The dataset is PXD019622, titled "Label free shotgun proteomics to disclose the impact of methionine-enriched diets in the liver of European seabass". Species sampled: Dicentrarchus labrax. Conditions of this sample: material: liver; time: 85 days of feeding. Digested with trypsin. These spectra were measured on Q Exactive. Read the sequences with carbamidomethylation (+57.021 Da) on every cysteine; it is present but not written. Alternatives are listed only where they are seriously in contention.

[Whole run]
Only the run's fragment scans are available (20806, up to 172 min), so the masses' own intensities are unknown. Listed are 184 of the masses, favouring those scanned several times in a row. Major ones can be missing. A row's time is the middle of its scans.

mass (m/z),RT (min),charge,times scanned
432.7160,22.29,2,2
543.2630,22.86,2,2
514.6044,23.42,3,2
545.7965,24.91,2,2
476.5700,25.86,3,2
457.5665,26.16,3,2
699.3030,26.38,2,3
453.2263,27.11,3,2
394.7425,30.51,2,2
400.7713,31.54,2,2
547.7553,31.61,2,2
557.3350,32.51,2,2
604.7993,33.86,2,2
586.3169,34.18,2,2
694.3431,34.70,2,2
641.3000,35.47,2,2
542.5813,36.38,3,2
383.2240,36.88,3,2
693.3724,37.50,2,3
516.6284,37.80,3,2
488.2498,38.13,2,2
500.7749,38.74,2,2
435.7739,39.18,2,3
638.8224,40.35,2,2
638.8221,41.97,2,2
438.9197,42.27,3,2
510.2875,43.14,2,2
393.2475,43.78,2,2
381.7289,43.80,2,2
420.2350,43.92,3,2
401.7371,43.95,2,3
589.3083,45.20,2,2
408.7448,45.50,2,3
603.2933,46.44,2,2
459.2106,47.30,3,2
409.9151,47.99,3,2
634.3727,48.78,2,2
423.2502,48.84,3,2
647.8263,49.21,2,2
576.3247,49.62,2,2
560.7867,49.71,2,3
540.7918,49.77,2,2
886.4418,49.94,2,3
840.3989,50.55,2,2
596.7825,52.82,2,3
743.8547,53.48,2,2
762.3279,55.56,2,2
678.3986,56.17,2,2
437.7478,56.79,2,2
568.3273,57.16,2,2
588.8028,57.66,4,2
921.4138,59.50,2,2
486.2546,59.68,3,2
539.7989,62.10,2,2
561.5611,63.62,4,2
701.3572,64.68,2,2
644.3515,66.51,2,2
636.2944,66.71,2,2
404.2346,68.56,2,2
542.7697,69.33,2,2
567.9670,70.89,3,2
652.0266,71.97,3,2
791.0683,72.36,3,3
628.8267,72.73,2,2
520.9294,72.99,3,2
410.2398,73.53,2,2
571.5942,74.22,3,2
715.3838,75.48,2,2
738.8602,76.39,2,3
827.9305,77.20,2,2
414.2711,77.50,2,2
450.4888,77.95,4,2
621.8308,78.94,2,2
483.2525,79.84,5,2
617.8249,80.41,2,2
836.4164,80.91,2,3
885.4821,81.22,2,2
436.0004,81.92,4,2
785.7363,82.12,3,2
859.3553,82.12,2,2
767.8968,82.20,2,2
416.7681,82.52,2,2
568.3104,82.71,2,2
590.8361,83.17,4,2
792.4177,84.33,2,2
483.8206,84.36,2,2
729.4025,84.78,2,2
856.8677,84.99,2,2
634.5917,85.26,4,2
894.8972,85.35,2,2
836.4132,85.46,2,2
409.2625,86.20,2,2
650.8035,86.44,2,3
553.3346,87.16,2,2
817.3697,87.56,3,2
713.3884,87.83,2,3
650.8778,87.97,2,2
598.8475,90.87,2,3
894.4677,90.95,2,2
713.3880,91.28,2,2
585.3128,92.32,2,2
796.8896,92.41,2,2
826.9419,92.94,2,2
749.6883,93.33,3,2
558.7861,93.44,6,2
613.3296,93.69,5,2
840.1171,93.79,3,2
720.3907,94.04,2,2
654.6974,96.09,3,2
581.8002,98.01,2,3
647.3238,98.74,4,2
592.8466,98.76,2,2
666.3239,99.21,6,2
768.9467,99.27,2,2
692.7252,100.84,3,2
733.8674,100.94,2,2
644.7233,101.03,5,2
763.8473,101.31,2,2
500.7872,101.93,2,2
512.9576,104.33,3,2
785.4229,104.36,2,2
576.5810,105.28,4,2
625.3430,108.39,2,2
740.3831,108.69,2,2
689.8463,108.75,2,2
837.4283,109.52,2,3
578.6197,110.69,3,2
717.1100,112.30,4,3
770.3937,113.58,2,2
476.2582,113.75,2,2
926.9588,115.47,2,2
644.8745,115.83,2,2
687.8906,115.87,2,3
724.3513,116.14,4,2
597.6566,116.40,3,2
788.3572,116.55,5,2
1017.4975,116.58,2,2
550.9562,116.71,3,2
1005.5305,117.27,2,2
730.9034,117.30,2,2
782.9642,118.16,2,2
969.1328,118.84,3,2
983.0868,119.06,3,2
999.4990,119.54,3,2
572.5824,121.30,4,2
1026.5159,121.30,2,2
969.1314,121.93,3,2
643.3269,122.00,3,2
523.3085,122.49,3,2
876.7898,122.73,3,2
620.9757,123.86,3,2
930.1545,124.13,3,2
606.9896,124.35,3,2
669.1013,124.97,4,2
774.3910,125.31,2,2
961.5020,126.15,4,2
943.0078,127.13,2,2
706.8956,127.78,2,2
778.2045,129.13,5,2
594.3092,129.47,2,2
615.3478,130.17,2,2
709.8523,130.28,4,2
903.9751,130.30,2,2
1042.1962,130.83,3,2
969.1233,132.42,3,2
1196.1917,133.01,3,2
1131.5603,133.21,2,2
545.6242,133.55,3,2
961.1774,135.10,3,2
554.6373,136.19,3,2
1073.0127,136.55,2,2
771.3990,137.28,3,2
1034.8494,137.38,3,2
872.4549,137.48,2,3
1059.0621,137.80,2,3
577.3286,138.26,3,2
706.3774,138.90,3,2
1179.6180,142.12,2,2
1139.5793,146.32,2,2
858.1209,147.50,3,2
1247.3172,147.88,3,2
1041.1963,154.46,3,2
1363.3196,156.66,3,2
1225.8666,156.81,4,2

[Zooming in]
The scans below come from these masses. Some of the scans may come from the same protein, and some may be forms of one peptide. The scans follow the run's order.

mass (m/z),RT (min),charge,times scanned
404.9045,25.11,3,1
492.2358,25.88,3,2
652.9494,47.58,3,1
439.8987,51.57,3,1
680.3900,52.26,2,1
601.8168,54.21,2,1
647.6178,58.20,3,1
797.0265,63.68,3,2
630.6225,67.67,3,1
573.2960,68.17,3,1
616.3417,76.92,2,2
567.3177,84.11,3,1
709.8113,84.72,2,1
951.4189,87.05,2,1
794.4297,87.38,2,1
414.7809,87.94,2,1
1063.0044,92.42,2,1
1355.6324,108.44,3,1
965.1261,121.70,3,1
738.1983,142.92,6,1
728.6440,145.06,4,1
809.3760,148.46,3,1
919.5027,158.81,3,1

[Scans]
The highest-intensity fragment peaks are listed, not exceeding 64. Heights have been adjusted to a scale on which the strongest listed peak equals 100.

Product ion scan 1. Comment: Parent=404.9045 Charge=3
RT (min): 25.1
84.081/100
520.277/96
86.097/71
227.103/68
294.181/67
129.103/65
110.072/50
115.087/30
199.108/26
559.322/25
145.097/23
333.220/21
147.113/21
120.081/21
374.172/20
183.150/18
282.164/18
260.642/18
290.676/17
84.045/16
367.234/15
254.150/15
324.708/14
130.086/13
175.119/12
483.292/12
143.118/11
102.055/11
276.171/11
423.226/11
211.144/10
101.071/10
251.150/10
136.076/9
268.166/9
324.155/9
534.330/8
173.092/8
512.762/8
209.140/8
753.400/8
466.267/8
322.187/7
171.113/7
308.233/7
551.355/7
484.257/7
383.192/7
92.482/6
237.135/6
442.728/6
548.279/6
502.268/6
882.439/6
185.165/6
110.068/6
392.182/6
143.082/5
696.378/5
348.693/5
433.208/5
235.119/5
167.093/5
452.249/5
Proposed peptides:
* KKPEPLPEFK, probability 0.99
Source protein: NADPH--cytochrome P450 reductase (POR, A0A8C4E776)
Ion assignments:
y_1: 147.113
y_2: 294.181
y_3: 423.226
y_4: 520.277
y_4^2: 260.642
b_2^2: 129.103
b_4: 483.292
b_5^2: 290.676
y_1-17: 130.086
y_2-18: 276.171
y_4-18: 502.268
b_4-17: 466.267
b_5-17^2: 282.164
PEP internal: 324.155
PEF internal: 374.172
KPEP internal: 452.249
imm. E-18: 84.045
imm. K-17: 84.081
imm. L/I: 86.097
imm. E: 102.055
imm. F: 120.081
Probable co-eluting peptide: TALHVAAAEGHGEVVR (4+), giving b_2 173.092, y_1 175.119, y_5 559.322, y_6 696.378, y_7 753.400, y_8 882.439

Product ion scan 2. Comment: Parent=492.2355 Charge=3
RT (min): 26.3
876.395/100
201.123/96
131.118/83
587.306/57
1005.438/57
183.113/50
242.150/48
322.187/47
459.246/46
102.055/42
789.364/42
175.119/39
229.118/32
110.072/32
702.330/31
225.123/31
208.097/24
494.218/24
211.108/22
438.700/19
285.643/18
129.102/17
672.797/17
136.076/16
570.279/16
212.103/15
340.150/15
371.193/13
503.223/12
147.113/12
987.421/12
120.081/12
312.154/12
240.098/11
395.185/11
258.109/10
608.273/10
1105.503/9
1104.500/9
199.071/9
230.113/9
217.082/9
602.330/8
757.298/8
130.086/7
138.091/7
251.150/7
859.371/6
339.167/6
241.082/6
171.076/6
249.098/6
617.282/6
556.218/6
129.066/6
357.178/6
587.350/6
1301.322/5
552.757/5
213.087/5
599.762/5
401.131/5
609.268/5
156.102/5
Proposed peptides:
* LQEVESSDQHFR, probability 0.99
Source protein: Sorting nexin-1 (snx1a, A0A8C4IS51)
Ion assignments:
y_1: 175.119
y_2: 322.187
y_3: 459.246
y_4: 587.306
y_5: 702.330
y_6: 789.364
y_6^2: 395.185
y_7: 876.395
y_7^2: 438.700
y_8: 1005.438
y_8^2: 503.223
y_9: 1104.500
y_9^2: 552.757
y_10^2: 617.282
b_2: 242.150
b_3: 371.193
y_4-17: 570.279
y_4-17^2: 285.643
y_7-17: 859.371
y_8-18: 987.421
y_8-18^2: 494.218
y_10-18^2: 608.273
y_11-17^2: 672.797
b_2-17: 225.123
ES-18 internal: 199.071
EV-28 internal: 201.123
EV-18 internal: 211.108
ES internal: 217.082
EV internal: 229.118
QE-28 internal: 230.113
QE-18 internal: 240.098
QE internal: 258.109
QEV-18 internal: 339.167
QEV internal: 357.178
imm. E: 102.055
imm. H: 110.072
imm. F: 120.081
y_9 iso1: 1105.503

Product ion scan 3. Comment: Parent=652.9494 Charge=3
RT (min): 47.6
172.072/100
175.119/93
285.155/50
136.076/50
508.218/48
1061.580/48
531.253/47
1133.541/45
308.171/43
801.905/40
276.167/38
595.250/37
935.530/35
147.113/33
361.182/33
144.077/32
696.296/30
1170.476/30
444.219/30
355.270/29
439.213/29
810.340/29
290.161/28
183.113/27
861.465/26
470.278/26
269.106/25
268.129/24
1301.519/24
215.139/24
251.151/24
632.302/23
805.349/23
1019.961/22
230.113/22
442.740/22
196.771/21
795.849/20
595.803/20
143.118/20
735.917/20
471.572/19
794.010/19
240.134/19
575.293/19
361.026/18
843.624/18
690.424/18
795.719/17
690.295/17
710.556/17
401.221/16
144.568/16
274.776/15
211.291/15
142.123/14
Proposed peptides:
* NGIGIHMYTCNTSM[Oxidation]ADR, probability 0.99
Source protein: Homogentisate 1,2-dioxygenase (HGD, E6ZIJ5)
Ion assignments:
y_1: 175.119
y_3: 361.182
y_4: 508.218
y_5: 595.250
y_6: 696.296
y_7: 810.340
b_2: 172.072
b_3: 285.155
y_4-64: 444.219
y_5-64: 531.253
y_6-64: 632.302
y_10-64: 1170.476
y_11-64: 1301.519
b_3-17: 268.129
b_6-17: 575.293
a_2: 144.077
GIH internal: 308.171
GIHM internal: 439.213
imm. Y: 136.076

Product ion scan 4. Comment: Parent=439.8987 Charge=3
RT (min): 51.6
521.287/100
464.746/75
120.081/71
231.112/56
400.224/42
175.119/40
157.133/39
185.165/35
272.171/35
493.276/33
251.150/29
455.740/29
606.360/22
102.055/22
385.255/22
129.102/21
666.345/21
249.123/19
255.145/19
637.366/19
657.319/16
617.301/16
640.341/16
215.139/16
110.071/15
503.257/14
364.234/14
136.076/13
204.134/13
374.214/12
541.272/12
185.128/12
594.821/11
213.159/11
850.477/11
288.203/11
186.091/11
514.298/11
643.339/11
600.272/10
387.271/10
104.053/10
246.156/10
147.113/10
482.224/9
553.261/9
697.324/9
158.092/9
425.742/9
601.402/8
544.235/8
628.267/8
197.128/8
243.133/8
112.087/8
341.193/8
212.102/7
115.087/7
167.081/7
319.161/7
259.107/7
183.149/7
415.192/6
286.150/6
Proposed peptides:
* EFLEREELPR, probability 0.99
Source protein: Sorting nexin-1 (snx1a, A0A8C4IS51)
Ion assignments:
y_1: 175.119
y_2: 272.171
y_3: 385.255
y_4: 514.298
y_5: 643.339
y_6^2: 400.224
y_7^2: 464.746
y_8^2: 521.287
y_9^2: 594.821
y_1-17: 158.092
y_2-17: 255.145
y_7-18^2: 455.740
b_2-18: 259.107
a_1: 102.055
a_2: 249.123
LE-28 internal: 215.139
LE internal: 243.133
ER internal: 286.150
ERE internal: 415.192
EREE internal: 544.235
imm. R-17: 112.087
imm. F: 120.081
Probable co-eluting peptide: IHIELPNEQAR (3+), giving y_2 246.156, b_2 251.150, b_3 364.234, y_3 374.214, b_4 493.276, y_4 503.257, b_5 606.360, y_5 617.301

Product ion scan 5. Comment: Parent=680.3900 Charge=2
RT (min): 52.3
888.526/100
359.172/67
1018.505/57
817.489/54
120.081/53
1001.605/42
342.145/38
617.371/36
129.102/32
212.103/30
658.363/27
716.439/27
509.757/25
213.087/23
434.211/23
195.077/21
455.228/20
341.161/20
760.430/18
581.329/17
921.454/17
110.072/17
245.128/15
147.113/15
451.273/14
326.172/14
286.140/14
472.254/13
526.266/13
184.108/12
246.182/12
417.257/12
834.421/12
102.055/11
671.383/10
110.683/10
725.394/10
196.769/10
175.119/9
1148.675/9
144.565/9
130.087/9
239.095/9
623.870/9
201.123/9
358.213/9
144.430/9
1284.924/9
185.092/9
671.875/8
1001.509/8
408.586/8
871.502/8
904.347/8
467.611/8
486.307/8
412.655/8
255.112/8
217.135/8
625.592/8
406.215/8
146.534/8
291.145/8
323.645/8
Proposed peptides:
* NPFLATVTVNRK, probability 0.99
Source protein: NADPH--cytochrome P450 reductase (POR, A0A8C4E776)
Ion assignments:
y_1: 147.113
y_3: 417.257
y_5: 617.371
y_6: 716.439
y_7: 817.489
y_8: 888.526
y_9: 1001.605
y_10: 1148.675
b_2: 212.103
b_3: 359.172
b_4: 472.254
y_1-18: 129.102
y_1-17: 130.087
y_8-17: 871.502
b_2-17: 195.077
b_3-18: 341.161
b_3-17: 342.145
b_4-17: 455.228
b_5-17: 526.266
b_7-18: 725.394
a_2: 184.108
parent-18^2: 671.383
parent-17^2: 671.875
TV internal: 201.123
PF-28 internal: 217.135
PF internal: 245.128
PFL internal: 358.213
imm. F: 120.081

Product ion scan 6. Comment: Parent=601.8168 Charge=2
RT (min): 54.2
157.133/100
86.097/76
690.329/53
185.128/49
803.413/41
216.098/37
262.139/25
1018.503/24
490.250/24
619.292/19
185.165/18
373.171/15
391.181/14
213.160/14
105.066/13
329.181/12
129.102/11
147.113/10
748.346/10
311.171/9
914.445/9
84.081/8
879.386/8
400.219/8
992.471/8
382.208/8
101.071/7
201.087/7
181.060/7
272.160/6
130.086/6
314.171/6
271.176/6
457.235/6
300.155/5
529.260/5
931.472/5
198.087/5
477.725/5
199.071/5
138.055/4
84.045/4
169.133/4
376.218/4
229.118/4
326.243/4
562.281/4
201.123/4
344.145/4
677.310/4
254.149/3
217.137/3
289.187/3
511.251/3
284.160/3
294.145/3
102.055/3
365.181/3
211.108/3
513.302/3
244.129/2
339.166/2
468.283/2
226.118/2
Proposed peptides:
* ALSQLAEVEDK, probability 0.99
Source protein: Sorting nexin-1 (snx1a, A0A8C4IS51)
Ion assignments:
y_1: 147.113
y_2: 262.139
y_3: 391.181
y_4: 490.250
y_5: 619.292
y_6: 690.329
y_7: 803.413
y_8: 931.472
y_9: 1018.503
b_2: 185.128
b_3: 272.160
b_4: 400.219
b_5: 513.302
y_1-18: 129.102
y_1-17: 130.086
y_2-18: 244.129
y_3-18: 373.171
y_8-17: 914.445
y_8-18^2: 457.235
b_3-18: 254.149
b_4-18: 382.208
a_2: 157.133
SQ-18 internal: 198.087
AE internal: 201.087
LS internal: 201.123
EV-18 internal: 211.108
SQ internal: 216.098
EV internal: 229.118
AEV internal: 300.155
LSQ-18 internal: 311.171
LAE internal: 314.171
LSQ internal: 329.181
VED internal: 344.145
imm. E-18: 84.045
imm. K-17: 84.081
imm. L/I: 86.097
imm. Q: 101.071
imm. E: 102.055
Probable co-eluting peptide: VILMADADGATK (2+), giving b_2 213.160, b_3 326.243, y_4 376.218, y_6 562.281, y_7 677.310, y_8 748.346, y_9 879.386, y_10 992.471

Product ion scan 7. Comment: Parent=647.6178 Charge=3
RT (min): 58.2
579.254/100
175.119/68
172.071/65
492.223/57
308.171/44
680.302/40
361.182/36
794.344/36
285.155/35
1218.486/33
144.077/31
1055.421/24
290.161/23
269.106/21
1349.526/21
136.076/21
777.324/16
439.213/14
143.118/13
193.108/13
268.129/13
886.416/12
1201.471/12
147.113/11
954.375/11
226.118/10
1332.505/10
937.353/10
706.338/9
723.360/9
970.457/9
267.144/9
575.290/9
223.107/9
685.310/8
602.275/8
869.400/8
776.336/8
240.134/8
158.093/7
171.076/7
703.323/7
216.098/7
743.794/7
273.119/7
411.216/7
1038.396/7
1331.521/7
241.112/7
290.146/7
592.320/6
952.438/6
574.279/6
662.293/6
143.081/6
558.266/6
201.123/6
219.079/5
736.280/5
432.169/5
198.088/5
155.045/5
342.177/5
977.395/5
Relative to scan 3, this peptide measures about 15.99 Da lighter. The peaks in common include that scan's b_2, b_3, y_1 and y_3. Shifted by that mass: scan 3's y_4 to 492.223, y_5 to 579.254, y_6 to 680.302, y_7 to 794.344.
Proposed peptides:
* NGIGIHMYTCNTSMADR, probability 0.99
Source protein: Homogentisate 1,2-dioxygenase (HGD, E6ZIJ5)
Ion assignments:
y_1: 175.119
y_2: 290.146
y_3: 361.182
y_4: 492.223
y_5: 579.254
y_6: 680.302
y_7: 794.344
y_8: 954.375
y_9: 1055.421
y_10: 1218.486
y_11: 1349.526
y_12^2: 743.794
b_2: 172.071
b_3: 285.155
b_4: 342.177
b_6: 592.320
b_7: 723.360
b_8: 886.416
y_1-17: 158.093
y_2-17: 273.119
y_6-18: 662.293
y_7-18: 776.336
y_7-17: 777.324
y_8-17: 937.353
y_9-17: 1038.396
y_11-18: 1331.521
y_11-17: 1332.505
b_2-17: 155.045
b_3-18: 267.144
b_3-17: 268.129
b_6-17: 575.290
b_7-17: 706.338
b_8-17: 869.400
a_2: 144.077
NT-18 internal: 198.088
NT internal: 216.098
SM internal: 219.079
HM-28 internal: 241.112
HM internal: 269.106
GIH internal: 308.171
HMY internal: 432.169
GIHM internal: 439.213
imm. Y: 136.076

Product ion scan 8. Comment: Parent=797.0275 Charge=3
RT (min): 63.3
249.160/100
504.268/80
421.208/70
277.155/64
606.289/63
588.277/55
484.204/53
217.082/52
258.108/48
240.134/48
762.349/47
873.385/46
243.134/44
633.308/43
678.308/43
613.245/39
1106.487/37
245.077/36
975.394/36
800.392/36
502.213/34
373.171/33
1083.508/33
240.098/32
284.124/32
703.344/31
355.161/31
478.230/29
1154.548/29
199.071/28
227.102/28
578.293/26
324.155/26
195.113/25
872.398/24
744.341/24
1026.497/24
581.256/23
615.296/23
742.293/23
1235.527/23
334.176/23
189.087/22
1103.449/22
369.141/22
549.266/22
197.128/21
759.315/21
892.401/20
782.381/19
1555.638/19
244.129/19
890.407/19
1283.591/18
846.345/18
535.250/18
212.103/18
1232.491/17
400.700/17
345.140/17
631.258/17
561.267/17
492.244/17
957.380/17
Proposed peptides:
* LYGSAGGPPPEGAESEQEEKDEL, probability 0.99
Source protein: Endoplasmic reticulum chaperone BIP (hspa5, A0A8C4DJ82)
Ion assignments:
y_4: 504.268
y_5: 633.308
y_6: 762.349
y_7: 890.407
y_9: 1106.487
y_10: 1235.527
y_16^2: 892.401
b_2: 277.155
b_3: 334.176
b_4: 421.208
b_5: 492.244
b_6: 549.266
b_7: 606.289
b_8: 703.344
b_9: 800.392
b_11: 1026.497
b_12: 1083.508
b_13: 1154.548
b_14: 1283.591
y_2-18: 243.134
y_5-18: 615.296
y_6-18: 744.341
y_7-18: 872.398
y_7-17: 873.385
b_7-18: 588.277
b_9-18: 782.381
a_2: 249.160
a_7: 578.293
ES-28 internal: 189.087
PP internal: 195.113
ES-18 internal: 199.071
GGP internal: 212.103
ES internal: 217.082
PE internal: 227.102
EQ-18 internal: 240.098
KD internal: 244.129
DE internal: 245.077
EQ internal: 258.108
PEG internal: 284.124
PPE internal: 324.155
SEQ internal: 345.140
PEGA internal: 355.161
EKD internal: 373.171
PPPEG internal: 478.230
PEGAE internal: 484.204
EEKD internal: 502.213
PPEGAE internal: 581.256

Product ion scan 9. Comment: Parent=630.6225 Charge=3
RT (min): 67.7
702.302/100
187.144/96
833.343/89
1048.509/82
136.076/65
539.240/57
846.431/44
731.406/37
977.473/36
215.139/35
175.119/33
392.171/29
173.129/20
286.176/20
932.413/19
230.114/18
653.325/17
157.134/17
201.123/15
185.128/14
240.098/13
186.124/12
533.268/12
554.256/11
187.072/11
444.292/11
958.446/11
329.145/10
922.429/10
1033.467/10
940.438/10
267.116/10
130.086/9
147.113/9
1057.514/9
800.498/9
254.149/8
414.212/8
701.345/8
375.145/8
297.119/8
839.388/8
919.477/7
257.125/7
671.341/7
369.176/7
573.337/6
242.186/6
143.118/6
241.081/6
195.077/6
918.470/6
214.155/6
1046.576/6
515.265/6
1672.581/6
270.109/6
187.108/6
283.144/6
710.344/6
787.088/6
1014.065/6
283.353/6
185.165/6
Proposed peptides:
* EQGKEVGETVMYFGCR, probability 0.99
Source protein: NADPH--cytochrome P450 reductase (POR, A0A8C4E776)
Ion assignments:
y_1: 175.119
y_3: 392.171
y_4: 539.240
y_5: 702.302
y_6: 833.343
y_7: 932.413
y_8: 1033.467
b_6: 671.341
b_9: 958.446
b_10: 1057.514
y_3-17: 375.145
b_2-18: 240.098
b_2-17: 241.081
b_3-18: 297.119
b_5-18: 554.256
b_6-18: 653.325
b_7-18: 710.344
b_8-18: 839.388
b_9-18: 940.438
a_2: 230.114
TV-28 internal: 173.129
GK internal: 186.124
GE internal: 187.072
TV internal: 201.123
imm. Y: 136.076

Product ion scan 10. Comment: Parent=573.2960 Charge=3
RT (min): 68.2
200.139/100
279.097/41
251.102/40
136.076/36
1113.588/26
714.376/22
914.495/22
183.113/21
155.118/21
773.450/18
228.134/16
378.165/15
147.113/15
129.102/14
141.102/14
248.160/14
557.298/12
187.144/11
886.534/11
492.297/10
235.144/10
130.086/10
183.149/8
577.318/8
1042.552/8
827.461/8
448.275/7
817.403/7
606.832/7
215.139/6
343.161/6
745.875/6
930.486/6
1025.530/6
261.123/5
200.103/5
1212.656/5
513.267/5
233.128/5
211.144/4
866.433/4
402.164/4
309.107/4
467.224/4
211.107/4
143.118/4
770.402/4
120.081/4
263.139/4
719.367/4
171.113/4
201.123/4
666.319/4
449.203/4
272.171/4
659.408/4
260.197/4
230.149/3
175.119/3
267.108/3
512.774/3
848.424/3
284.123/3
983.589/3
Proposed peptides:
* NIDYVAQSIHETVTK, probability 0.99
Source protein: Aspartate aminotransferase (A0A8C4DXH3)
Ion assignments:
y_1: 147.113
y_2: 248.160
y_4: 448.275
y_5: 577.318
y_6: 714.376
y_7: 827.461
y_8: 914.495
y_9: 1042.552
y_10: 1113.588
y_10^2: 557.298
y_11: 1212.656
y_11^2: 606.832
y_13^2: 745.875
b_2: 228.134
b_3: 343.161
y_1-18: 129.102
y_1-17: 130.086
y_2-18: 230.149
y_9-17: 1025.530
y_9-18^2: 512.774
y_9-17^2: 513.267
b_2-17: 211.107
a_2: 200.139
VA-28 internal: 143.118
VA internal: 171.113
SI-18 internal: 183.113
AQ internal: 200.103
SI internal: 201.123
YV-28 internal: 235.144
DY-28 internal: 251.102
YV internal: 263.139
HE internal: 267.108
DY internal: 279.097
DYV internal: 378.165
DYVA internal: 449.203
SIHE internal: 467.224
imm. Y: 136.076
Probable co-eluting peptide: YPINSVNVLK (2+), giving y_2 260.197, b_2 261.123, y_6 659.408, y_7 773.450, y_8 886.534, y_9 983.589

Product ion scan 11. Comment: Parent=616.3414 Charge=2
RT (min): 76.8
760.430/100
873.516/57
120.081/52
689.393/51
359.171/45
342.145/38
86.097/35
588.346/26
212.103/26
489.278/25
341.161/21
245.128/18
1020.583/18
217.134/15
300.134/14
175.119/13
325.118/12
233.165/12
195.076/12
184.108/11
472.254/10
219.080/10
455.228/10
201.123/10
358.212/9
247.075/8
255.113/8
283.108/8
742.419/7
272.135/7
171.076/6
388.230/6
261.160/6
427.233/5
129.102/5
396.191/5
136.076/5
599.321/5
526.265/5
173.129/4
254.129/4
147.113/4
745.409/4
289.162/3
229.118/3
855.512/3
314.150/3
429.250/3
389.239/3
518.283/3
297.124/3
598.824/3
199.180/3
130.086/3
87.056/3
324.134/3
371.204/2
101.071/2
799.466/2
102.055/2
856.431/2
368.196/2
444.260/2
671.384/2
Against scan 5, this peptide measures about 128.10 Da lighter. The peaks in common include scan 5's b_2, b_3 and b_4. Moved by the same mass: scan 5's y_3 to 289.162 (y_2 here), y_5 to 489.278 (y_4 here), y_6 to 588.346 (y_5 here), y_7 to 689.393 (y_6 here), y_8 to 760.430 (y_7 here).
Proposed peptides:
* NPFLATVTVNR, probability 0.99
Source protein: NADPH--cytochrome P450 reductase (POR, A0A8C4E776)
Ion assignments:
y_1: 175.119
y_2: 289.162
y_3: 388.230
y_4: 489.278
y_5: 588.346
y_6: 689.393
y_7: 760.430
y_8: 873.516
y_9: 1020.583
b_2: 212.103
b_3: 359.171
b_4: 472.254
y_2-17: 272.135
y_3-17: 371.204
y_6-18: 671.384
y_7-18: 742.419
y_8-18: 855.512
b_2-17: 195.076
b_3-18: 341.161
b_3-17: 342.145
b_4-17: 455.228
b_5-17: 526.265
a_1: 87.056
a_2: 184.108
a_4: 444.260
TV-28 internal: 173.129
TV internal: 201.123
PF-28 internal: 217.134
FL-28 internal: 233.165
PF internal: 245.128
FL internal: 261.160
PFL internal: 358.212
PFLA internal: 429.250
imm. L/I: 86.097
imm. F: 120.081

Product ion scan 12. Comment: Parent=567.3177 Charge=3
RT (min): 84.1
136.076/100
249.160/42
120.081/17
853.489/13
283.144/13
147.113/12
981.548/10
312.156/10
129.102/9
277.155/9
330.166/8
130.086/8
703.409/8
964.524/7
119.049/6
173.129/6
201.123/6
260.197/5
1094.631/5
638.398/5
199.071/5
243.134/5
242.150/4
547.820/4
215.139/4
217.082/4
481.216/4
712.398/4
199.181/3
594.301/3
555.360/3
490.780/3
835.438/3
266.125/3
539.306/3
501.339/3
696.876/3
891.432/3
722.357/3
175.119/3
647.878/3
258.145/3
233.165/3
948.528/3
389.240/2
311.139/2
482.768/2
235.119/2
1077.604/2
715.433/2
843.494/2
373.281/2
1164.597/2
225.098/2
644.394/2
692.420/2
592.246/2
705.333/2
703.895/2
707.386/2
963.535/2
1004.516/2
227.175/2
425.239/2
Proposed peptides:
* YLESLLQSQHQLIK, probability 0.99
Source protein: Sorting nexin-1 (snx1a, A0A8C4IS51)
Ion assignments:
y_1: 147.113
y_2: 260.197
y_3: 373.281
y_4: 501.339
y_5: 638.398
y_7: 853.489
y_8: 981.548
y_9: 1094.631
y_9^2: 547.820
y_11^2: 647.878
y_12^2: 712.398
b_2: 277.155
y_1-18: 129.102
y_1-17: 130.086
y_8-18: 963.535
y_8-17: 964.524
y_8-17^2: 482.768
y_9-17: 1077.604
y_9-17^2: 539.306
a_2: 249.160
SL-28 internal: 173.129
ES-18 internal: 199.071
LL-28 internal: 199.181
SL internal: 201.123
LE-28 internal: 215.139
ES internal: 217.082
LL internal: 227.175
LQ internal: 242.150
LE internal: 243.134
QH internal: 266.125
LES-18 internal: 312.156
LES internal: 330.166
QSQH internal: 481.216
imm. Y: 136.076
Probable co-eluting peptide: YFLDSPHQAAAILEK (3+), giving b_2 311.139, y_3 389.240, y_6 644.394, y_7 715.433, y_8 843.494

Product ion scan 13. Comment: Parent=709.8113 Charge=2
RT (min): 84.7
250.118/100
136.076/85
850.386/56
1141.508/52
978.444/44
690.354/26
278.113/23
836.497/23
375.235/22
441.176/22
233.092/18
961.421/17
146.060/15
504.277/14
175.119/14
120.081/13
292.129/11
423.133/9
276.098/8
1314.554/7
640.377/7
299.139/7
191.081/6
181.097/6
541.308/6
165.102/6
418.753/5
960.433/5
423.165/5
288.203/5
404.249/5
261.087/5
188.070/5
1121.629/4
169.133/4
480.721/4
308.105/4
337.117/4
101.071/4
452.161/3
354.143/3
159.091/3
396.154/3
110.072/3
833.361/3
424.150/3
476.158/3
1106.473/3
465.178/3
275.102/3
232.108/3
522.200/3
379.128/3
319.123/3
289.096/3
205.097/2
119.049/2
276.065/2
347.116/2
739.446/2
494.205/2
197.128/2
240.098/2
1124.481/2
Proposed peptides:
* NYYQCWESLR, probability 0.99
Source protein: Homogentisate 1,2-dioxygenase (HGD, E6ZIJ5)
Ion assignments:
y_1: 175.119
y_2: 288.203
y_3: 375.235
y_4: 504.277
y_5: 690.354
y_6: 850.386
y_7: 978.444
y_8: 1141.508
b_2: 278.113
b_3: 441.176
y_6-17: 833.361
y_7-18: 960.433
y_7-17: 961.421
y_7-18^2: 480.721
y_8-17: 1124.481
b_2-17: 261.087
b_3-18: 423.165
b_3-17: 424.150
a_2: 250.118
QC internal: 289.096
YQ internal: 292.129
CW-28 internal: 319.123
CW internal: 347.116
YQC internal: 452.161
CWE internal: 476.158
imm. Q: 101.071
imm. Y: 136.076
imm. W: 159.091

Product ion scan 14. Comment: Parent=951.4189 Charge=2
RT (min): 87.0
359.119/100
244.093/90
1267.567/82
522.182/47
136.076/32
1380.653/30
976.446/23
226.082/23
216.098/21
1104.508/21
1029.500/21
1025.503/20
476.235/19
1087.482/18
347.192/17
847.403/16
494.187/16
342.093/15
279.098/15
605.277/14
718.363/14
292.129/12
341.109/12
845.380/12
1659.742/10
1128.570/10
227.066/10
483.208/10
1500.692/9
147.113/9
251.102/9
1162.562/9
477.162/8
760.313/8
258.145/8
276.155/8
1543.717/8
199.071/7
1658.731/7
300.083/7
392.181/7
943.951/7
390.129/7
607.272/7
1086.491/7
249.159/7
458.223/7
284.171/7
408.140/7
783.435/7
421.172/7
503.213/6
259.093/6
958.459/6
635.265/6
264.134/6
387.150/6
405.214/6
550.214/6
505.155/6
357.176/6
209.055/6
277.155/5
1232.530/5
Proposed peptides:
* NEDYIYQEELEEAEK, probability 0.99
Source protein: NADPH--cytochrome P450 reductase (POR, A0A8C4E776)
Ion assignments:
y_1: 147.113
y_2: 276.155
y_3: 347.192
y_4: 476.235
y_5: 605.277
y_6: 718.363
y_7: 847.403
y_8: 976.446
y_9: 1104.508
y_10: 1267.567
y_11: 1380.653
y_12: 1543.717
y_13: 1658.731
b_2: 244.093
b_3: 359.119
b_4: 522.182
b_5: 635.265
y_2-18: 258.145
y_4-18: 458.223
y_9-18: 1086.491
y_9-17: 1087.482
b_2-18: 226.082
b_2-17: 227.066
b_3-18: 341.109
b_3-17: 342.093
b_4-17: 505.155
a_2: 216.098
a_4: 494.187
a_5: 607.272
YI-28 internal: 249.159
DY-28 internal: 251.102
EE internal: 259.093
YQ-28 internal: 264.134
YI internal: 277.155
DY internal: 279.098
YQ internal: 292.129
QEE internal: 387.150
EDY-18 internal: 390.129
DYI internal: 392.181
IYQ internal: 405.214
EDY internal: 408.140
YQE internal: 421.172
YQEE internal: 550.214
imm. Y: 136.076
y_13 iso1: 1659.742

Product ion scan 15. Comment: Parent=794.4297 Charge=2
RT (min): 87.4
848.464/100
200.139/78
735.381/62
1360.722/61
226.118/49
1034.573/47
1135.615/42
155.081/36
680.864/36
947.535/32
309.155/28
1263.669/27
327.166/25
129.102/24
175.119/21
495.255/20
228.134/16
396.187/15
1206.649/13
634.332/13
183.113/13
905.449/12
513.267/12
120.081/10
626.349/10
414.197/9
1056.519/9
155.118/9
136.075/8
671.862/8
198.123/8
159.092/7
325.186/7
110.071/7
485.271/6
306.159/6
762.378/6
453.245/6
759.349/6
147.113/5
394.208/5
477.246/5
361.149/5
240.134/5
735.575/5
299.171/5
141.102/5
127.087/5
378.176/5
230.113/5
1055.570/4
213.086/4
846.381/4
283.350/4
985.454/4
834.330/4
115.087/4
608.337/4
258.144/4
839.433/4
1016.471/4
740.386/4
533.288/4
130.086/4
Proposed peptides:
* NLPGATSVITTQVMR, probability 0.99
Source protein: Plac8 onzin related protein 1 (A0A8P4KDE8)
Ion assignments:
y_1: 175.119
y_2: 306.159
y_4: 533.288
y_5: 634.332
y_6: 735.381
y_7: 848.464
y_8: 947.535
y_9: 1034.573
y_10: 1135.615
y_11: 1206.649
y_12: 1263.669
y_13: 1360.722
y_13^2: 680.864
b_2: 228.134
b_3: 325.186
b_5: 453.245
b_8: 740.386
b_11: 1055.570
y_13-18^2: 671.862
a_2: 200.139
PG-28 internal: 127.087
PG internal: 155.081
PGA internal: 226.118
TQ internal: 230.113
PGAT internal: 327.166
PGATS internal: 414.197
PGATSV internal: 513.267

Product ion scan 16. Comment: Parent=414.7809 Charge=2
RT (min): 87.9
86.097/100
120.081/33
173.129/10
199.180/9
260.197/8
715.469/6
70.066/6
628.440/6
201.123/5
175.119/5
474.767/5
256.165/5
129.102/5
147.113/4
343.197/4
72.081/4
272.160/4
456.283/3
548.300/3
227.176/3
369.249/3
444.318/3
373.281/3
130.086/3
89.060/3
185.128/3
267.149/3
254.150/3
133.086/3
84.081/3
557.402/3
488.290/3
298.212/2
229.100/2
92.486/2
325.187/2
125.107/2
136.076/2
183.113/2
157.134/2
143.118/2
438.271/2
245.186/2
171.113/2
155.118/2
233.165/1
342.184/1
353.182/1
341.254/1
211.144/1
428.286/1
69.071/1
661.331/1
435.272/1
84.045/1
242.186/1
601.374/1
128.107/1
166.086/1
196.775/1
Proposed peptides:
* LSALALLK, probability 0.99
Source protein: COP9 signalosome complex subunit 5 (COPS5, E6ZIP7)
Ion assignments:
y_1: 147.113
y_2: 260.197
y_3: 373.281
y_4: 444.318
y_5: 557.402
y_6: 628.440
y_7: 715.469
b_2: 201.123
b_3: 272.160
b_5: 456.283
y_1-18: 129.102
y_1-17: 130.086
y_2-18: 242.186
b_2-18: 183.113
b_3-18: 254.150
b_5-18: 438.271
a_2: 173.129
a_5: 428.286
AL-28 internal: 157.134
AL internal: 185.128
LL-28 internal: 199.180
LL internal: 227.176
ALA internal: 256.165
LAL internal: 298.212
SALA internal: 343.197
ALAL internal: 369.249
imm. K-17: 84.081
imm. L/I: 86.097

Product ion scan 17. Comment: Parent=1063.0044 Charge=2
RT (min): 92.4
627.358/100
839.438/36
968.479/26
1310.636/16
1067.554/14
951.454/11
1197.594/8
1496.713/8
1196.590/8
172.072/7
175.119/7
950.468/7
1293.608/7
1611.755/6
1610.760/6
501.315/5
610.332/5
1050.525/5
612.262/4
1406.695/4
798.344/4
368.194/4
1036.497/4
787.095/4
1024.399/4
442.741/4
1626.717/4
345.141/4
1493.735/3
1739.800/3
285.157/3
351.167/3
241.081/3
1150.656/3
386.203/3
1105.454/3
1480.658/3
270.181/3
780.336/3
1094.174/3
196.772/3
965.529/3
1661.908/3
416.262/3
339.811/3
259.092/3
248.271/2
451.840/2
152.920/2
Proposed peptides:
* GNLTENWNEVEPDPNQLR, probability 0.99
Source protein: Homogentisate 1,2-dioxygenase (HGD, E6ZIJ5)
Ion assignments:
y_1: 175.119
y_3: 416.262
y_5: 627.358
y_7: 839.438
y_8: 968.479
y_9: 1067.554
y_10: 1196.590
y_11: 1310.636
y_12: 1496.713
y_13: 1610.760
y_14: 1739.800
b_2: 172.072
b_3: 285.157
b_4: 386.203
y_5-17: 610.332
y_8-18: 950.468
y_8-17: 951.454
y_9-17: 1050.525
y_11-17: 1293.608
b_4-18: 368.194
b_6-17: 612.262
b_7-17: 798.344
TEN internal: 345.141
y_10 iso1: 1197.594
y_13 iso1: 1611.755

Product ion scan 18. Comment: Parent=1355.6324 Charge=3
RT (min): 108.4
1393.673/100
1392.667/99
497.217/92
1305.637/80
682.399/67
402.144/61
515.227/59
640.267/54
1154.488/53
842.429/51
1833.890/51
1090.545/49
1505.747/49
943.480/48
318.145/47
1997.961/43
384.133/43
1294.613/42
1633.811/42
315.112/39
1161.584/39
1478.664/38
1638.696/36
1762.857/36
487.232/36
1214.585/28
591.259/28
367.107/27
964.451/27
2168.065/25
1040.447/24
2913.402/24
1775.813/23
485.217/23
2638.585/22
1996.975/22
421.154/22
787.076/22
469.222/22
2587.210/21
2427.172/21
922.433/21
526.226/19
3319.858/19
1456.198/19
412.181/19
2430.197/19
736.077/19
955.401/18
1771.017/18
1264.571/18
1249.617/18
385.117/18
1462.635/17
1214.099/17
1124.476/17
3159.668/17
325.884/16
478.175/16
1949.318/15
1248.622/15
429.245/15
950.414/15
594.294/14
Proposed peptides:
* CPGSLPEGQNNPQVCPYGLYAEQLSGSAFTCPRPANK, probability 0.99
Source protein: Homogentisate 1,2-dioxygenase (HGD, E6ZIJ5)
Ion assignments:
y_4: 429.245
y_6: 682.399
y_7: 842.429
y_8: 943.480
y_9: 1090.545
y_10: 1161.584
y_11: 1248.622
y_12: 1305.637
y_13: 1392.667
y_14: 1505.747
y_15: 1633.811
y_16: 1762.857
y_17: 1833.890
y_22: 2427.172
y_22^2: 1214.099
y_23: 2587.210
y_26^2: 1456.198
y_32^2: 1775.813
b_3: 315.112
b_4: 402.144
b_5: 515.227
b_10: 1040.447
b_11: 1154.488
b_14: 1478.664
b_15: 1638.696
b_4-18: 384.133
b_5-18: 497.217
a_5: 487.232
PYG internal: 318.145
PEGQ internal: 412.181
CPY internal: 421.154
CPYG internal: 478.175
PQVC internal: 485.217
PEGQN internal: 526.226
PYGLY internal: 594.294
PEGQNN internal: 640.267
y_11 iso1: 1249.617
y_13 iso1: 1393.673

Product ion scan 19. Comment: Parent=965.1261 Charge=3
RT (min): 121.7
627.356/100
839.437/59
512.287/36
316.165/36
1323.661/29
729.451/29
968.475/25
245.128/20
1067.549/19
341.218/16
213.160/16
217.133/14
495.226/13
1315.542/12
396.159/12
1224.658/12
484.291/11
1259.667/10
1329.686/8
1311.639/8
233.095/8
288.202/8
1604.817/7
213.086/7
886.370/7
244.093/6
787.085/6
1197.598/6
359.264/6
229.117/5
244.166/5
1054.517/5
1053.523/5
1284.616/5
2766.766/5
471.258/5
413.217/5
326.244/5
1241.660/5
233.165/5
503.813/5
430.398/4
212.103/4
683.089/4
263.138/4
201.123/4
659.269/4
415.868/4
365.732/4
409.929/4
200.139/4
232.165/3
Against scan 17, this peptide measures about 768.36 Da heavier. The peaks in common include scan 17's y_5, y_7, y_8 and y_9. Shifted by that mass: scan 17's b_3 to 1053.523 (b_10 here).
Proposed peptides:
* PFAPVPCGNLTENWNEVEPDPNQLR, probability 0.90
Source protein: Homogentisate 1,2-dioxygenase (HGD, E6ZIJ5)
Ion assignments:
y_2: 288.202
y_5: 627.356
y_7: 839.437
y_8: 968.475
y_9: 1067.549
b_2: 245.128
b_3: 316.165
b_4: 413.217
b_5: 512.287
b_10: 1053.523
a_2: 217.133
a_5: 484.291
EV-28 internal: 201.123
PN internal: 212.103
PD internal: 213.086
EV internal: 229.117
EN internal: 244.093
b_10 iso1: 1054.517

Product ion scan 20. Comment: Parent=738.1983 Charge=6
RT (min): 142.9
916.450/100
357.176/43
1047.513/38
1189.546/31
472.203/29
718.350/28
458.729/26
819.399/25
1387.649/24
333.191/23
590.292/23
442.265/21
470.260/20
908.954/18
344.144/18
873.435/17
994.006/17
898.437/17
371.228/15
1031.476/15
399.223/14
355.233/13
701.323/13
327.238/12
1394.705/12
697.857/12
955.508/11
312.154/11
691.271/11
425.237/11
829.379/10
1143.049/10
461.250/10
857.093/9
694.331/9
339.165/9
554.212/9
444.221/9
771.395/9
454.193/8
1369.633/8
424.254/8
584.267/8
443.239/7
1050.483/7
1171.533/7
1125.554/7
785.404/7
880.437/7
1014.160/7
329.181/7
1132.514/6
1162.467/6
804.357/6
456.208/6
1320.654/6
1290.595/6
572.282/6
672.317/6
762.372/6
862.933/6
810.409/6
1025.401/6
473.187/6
Proposed peptides:
* GLDLAGLLDDLEKAPEHSIFVLHACAHNPTGTDPTQEQWK, probability 0.90
Source protein: Aspartate aminotransferase (A0A8C4DXH3)
Ion assignments:
y_2: 333.191
y_3: 461.250
y_4: 590.292
y_5: 718.350
y_6: 819.399
y_7: 916.450
y_7^2: 458.729
y_8: 1031.476
y_10: 1189.546
y_11: 1290.595
y_12: 1387.649
y_12^2: 694.331
b_4: 399.223
b_5: 470.260
y_3-18: 443.239
y_3-17: 444.221
y_4-18: 572.282
y_5-17: 701.323
y_7-18: 898.437
y_10-18: 1171.533
y_12-18: 1369.633
a_4: 371.228
a_5: 442.265
EKA internal: 329.181
LDD internal: 344.144
LAGL internal: 355.233
DLAG internal: 357.176
PTQE internal: 456.208
PTGTD internal: 472.203
DDLE internal: 473.187
PTQEQ internal: 584.267

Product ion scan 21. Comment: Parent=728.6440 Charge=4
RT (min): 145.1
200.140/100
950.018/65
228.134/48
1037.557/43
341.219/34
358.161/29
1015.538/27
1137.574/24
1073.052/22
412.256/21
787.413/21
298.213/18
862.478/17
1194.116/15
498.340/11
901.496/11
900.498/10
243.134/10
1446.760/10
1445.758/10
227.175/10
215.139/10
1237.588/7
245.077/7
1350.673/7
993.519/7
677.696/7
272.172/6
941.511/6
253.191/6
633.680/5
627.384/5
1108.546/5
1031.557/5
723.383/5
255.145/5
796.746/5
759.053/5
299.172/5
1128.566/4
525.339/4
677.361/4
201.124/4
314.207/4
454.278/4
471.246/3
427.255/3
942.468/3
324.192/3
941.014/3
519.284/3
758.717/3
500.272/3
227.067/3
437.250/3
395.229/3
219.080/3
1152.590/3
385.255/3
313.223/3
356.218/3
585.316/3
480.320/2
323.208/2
Proposed peptides:
* NILAILEDMPSLRPPVDHLCELLPR, probability 0.99
Source protein: NADPH--cytochrome P450 reductase (POR, A0A8C4E776)
Ion assignments:
y_2: 272.172
y_3: 385.255
y_4: 498.340
y_5: 627.384
y_6: 787.413
y_7: 900.498
y_8: 1037.557
y_8^2: 519.284
y_9: 1152.590
y_12: 1445.758
y_12^2: 723.383
y_15^2: 901.496
y_16^2: 950.018
y_16^3: 633.680
y_17^2: 1015.538
y_17^3: 677.361
y_18^2: 1073.052
y_19^2: 1137.574
y_19^3: 758.717
y_20^2: 1194.116
b_2: 228.134
b_3: 341.219
b_4: 412.256
b_5: 525.339
y_2-17: 255.145
y_16-18^2: 941.014
y_16-17^2: 941.511
y_19-18^2: 1128.566
b_3-18: 323.208
b_3-17: 324.192
b_4-17: 395.229
a_2: 200.140
a_3: 313.223
SL internal: 201.124
LE-28 internal: 215.139
ED-18 internal: 227.067
IL internal: 227.175
LE internal: 243.134
ED internal: 245.077
ILA internal: 298.213
ILE internal: 356.218
LED internal: 358.161
AILE internal: 427.255
PSLR internal: 454.278
ILED internal: 471.246
y_17^3 iso1: 677.696
y_19^3 iso1: 759.053
y_12 iso1: 1446.760

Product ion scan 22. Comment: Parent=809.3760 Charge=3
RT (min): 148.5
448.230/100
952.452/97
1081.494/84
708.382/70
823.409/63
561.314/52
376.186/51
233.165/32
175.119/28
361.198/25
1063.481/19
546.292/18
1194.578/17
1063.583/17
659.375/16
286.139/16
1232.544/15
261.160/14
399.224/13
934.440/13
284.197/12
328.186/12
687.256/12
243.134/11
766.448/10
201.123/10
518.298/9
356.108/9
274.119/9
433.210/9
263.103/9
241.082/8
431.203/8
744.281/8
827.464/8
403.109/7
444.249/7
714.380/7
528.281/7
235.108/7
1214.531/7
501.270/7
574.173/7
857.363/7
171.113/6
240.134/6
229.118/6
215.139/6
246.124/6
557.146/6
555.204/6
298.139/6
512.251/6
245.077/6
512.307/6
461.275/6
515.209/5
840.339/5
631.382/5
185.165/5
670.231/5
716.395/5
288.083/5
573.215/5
Proposed peptides:
* IFDLGLGDDDGNLEEDFISWR, probability 0.99
Source protein: NADPH--cytochrome P450 reductase (POR, A0A8C4E776)
Ion assignments:
y_1: 175.119
y_2: 361.198
y_3: 448.230
y_4: 561.314
y_5: 708.382
y_6: 823.409
y_7: 952.452
y_8: 1081.494
y_9: 1194.578
b_2: 261.160
b_3: 376.186
b_5: 546.292
b_6: 659.375
b_7: 716.395
b_12: 1232.544
y_3-17: 431.203
y_7-18: 934.440
y_8-18: 1063.481
b_5-18: 528.281
b_12-18: 1214.531
a_2: 233.165
a_5: 518.298
a_6: 631.382
LG internal: 171.113
IS internal: 201.123
LE-28 internal: 215.139
DL internal: 229.118
FD-28 internal: 235.108
LE internal: 243.134
ED internal: 245.077
SW-28 internal: 246.124
FD internal: 263.103
SW internal: 274.119
LGL internal: 284.197
DLG internal: 286.139
GDD internal: 288.083
DLGL internal: 399.224
GDDD internal: 403.109
FDLG internal: 433.210

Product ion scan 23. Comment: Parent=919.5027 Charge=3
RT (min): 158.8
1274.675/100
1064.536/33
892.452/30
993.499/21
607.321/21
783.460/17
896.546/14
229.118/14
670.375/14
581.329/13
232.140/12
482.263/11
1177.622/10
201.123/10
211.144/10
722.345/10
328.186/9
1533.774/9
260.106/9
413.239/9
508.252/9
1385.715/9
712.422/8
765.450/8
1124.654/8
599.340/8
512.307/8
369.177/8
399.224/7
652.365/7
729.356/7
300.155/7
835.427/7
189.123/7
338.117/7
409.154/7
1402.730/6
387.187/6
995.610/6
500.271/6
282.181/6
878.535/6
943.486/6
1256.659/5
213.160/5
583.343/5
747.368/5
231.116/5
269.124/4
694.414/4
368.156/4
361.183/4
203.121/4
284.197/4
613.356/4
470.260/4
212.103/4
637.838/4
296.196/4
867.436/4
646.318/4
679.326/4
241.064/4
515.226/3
Proposed peptides: no reliable match

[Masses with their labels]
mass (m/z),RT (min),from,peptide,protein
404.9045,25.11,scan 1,KKPEPLPEFK,POR
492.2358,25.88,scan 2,LQEVESSDQHFR,snx1a
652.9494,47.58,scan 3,NGIGIHMYTCNTSM[Oxidation]ADR,HGD
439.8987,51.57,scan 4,EFLEREELPR,snx1a
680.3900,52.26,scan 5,NPFLATVTVNRK,POR
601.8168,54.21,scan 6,ALSQLAEVEDK,snx1a
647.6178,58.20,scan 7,NGIGIHMYTCNTSMADR,HGD
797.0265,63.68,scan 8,LYGSAGGPPPEGAESEQEEKDEL,hspa5
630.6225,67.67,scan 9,EQGKEVGETVMYFGCR,POR
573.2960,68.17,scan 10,NIDYVAQSIHETVTK,Aspartate aminotransferase (A0A8C4DXH3)
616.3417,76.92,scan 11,NPFLATVTVNR,POR
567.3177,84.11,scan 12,YLESLLQSQHQLIK,snx1a
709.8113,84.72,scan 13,NYYQCWESLR,HGD
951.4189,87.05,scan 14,NEDYIYQEELEEAEK,POR
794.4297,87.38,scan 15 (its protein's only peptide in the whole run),NLPGATSVITTQVMR,Plac8 onzin related protein 1 (A0A8P4KDE8) (rests on one peptide)
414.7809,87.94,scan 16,LSALALLK,COPS5
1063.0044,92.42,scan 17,GNLTENWNEVEPDPNQLR,HGD
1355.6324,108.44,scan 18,CPGSLPEGQNNPQVCPYGLYAEQLSGSAFTCPRPANK,HGD
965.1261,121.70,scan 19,PFAPVPCGNLTENWNEVEPDPNQLR,HGD
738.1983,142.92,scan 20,GLDLAGLLDDLEKAPEHSIFVLHACAHNPTGTDPTQEQWK,Aspartate aminotransferase (A0A8C4DXH3)
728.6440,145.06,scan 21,NILAILEDMPSLRPPVDHLCELLPR,POR
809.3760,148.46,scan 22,IFDLGLGDDDGNLEEDFISWR,POR
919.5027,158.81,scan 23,unknown,-

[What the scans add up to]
- Scans 1, 5, 9, 11, 14, 21 and 22: 7 peptides of NADPH--cytochrome P450 reductase (POR, A0A8C4E776). These scans cover residues 49-58, 204-224, 284-295, 430-454, 555-570 and 573-587 of its 681 residues.
- Scans 2, 4, 6 and 12: 4 peptides of Sorting nexin-1 (snx1a, A0A8C4IS51). These scans cover residues 541-550, 591-602, 644-654 and 774-787 of its 800 residues.
- Scans 3, 7, 13, 17, 18 and 19: 5 peptides of Homogentisate 1,2-dioxygenase (HGD, E6ZIJ5). These scans cover residues 21-57, 72-96, 129-145 and 422-431 of its 443 residues.
- Scans 10 and 20: 2 peptides of Aspartate aminotransferase (A0A8C4DXH3). These scans cover residues 171-210 and 382-396 of its 398 residues.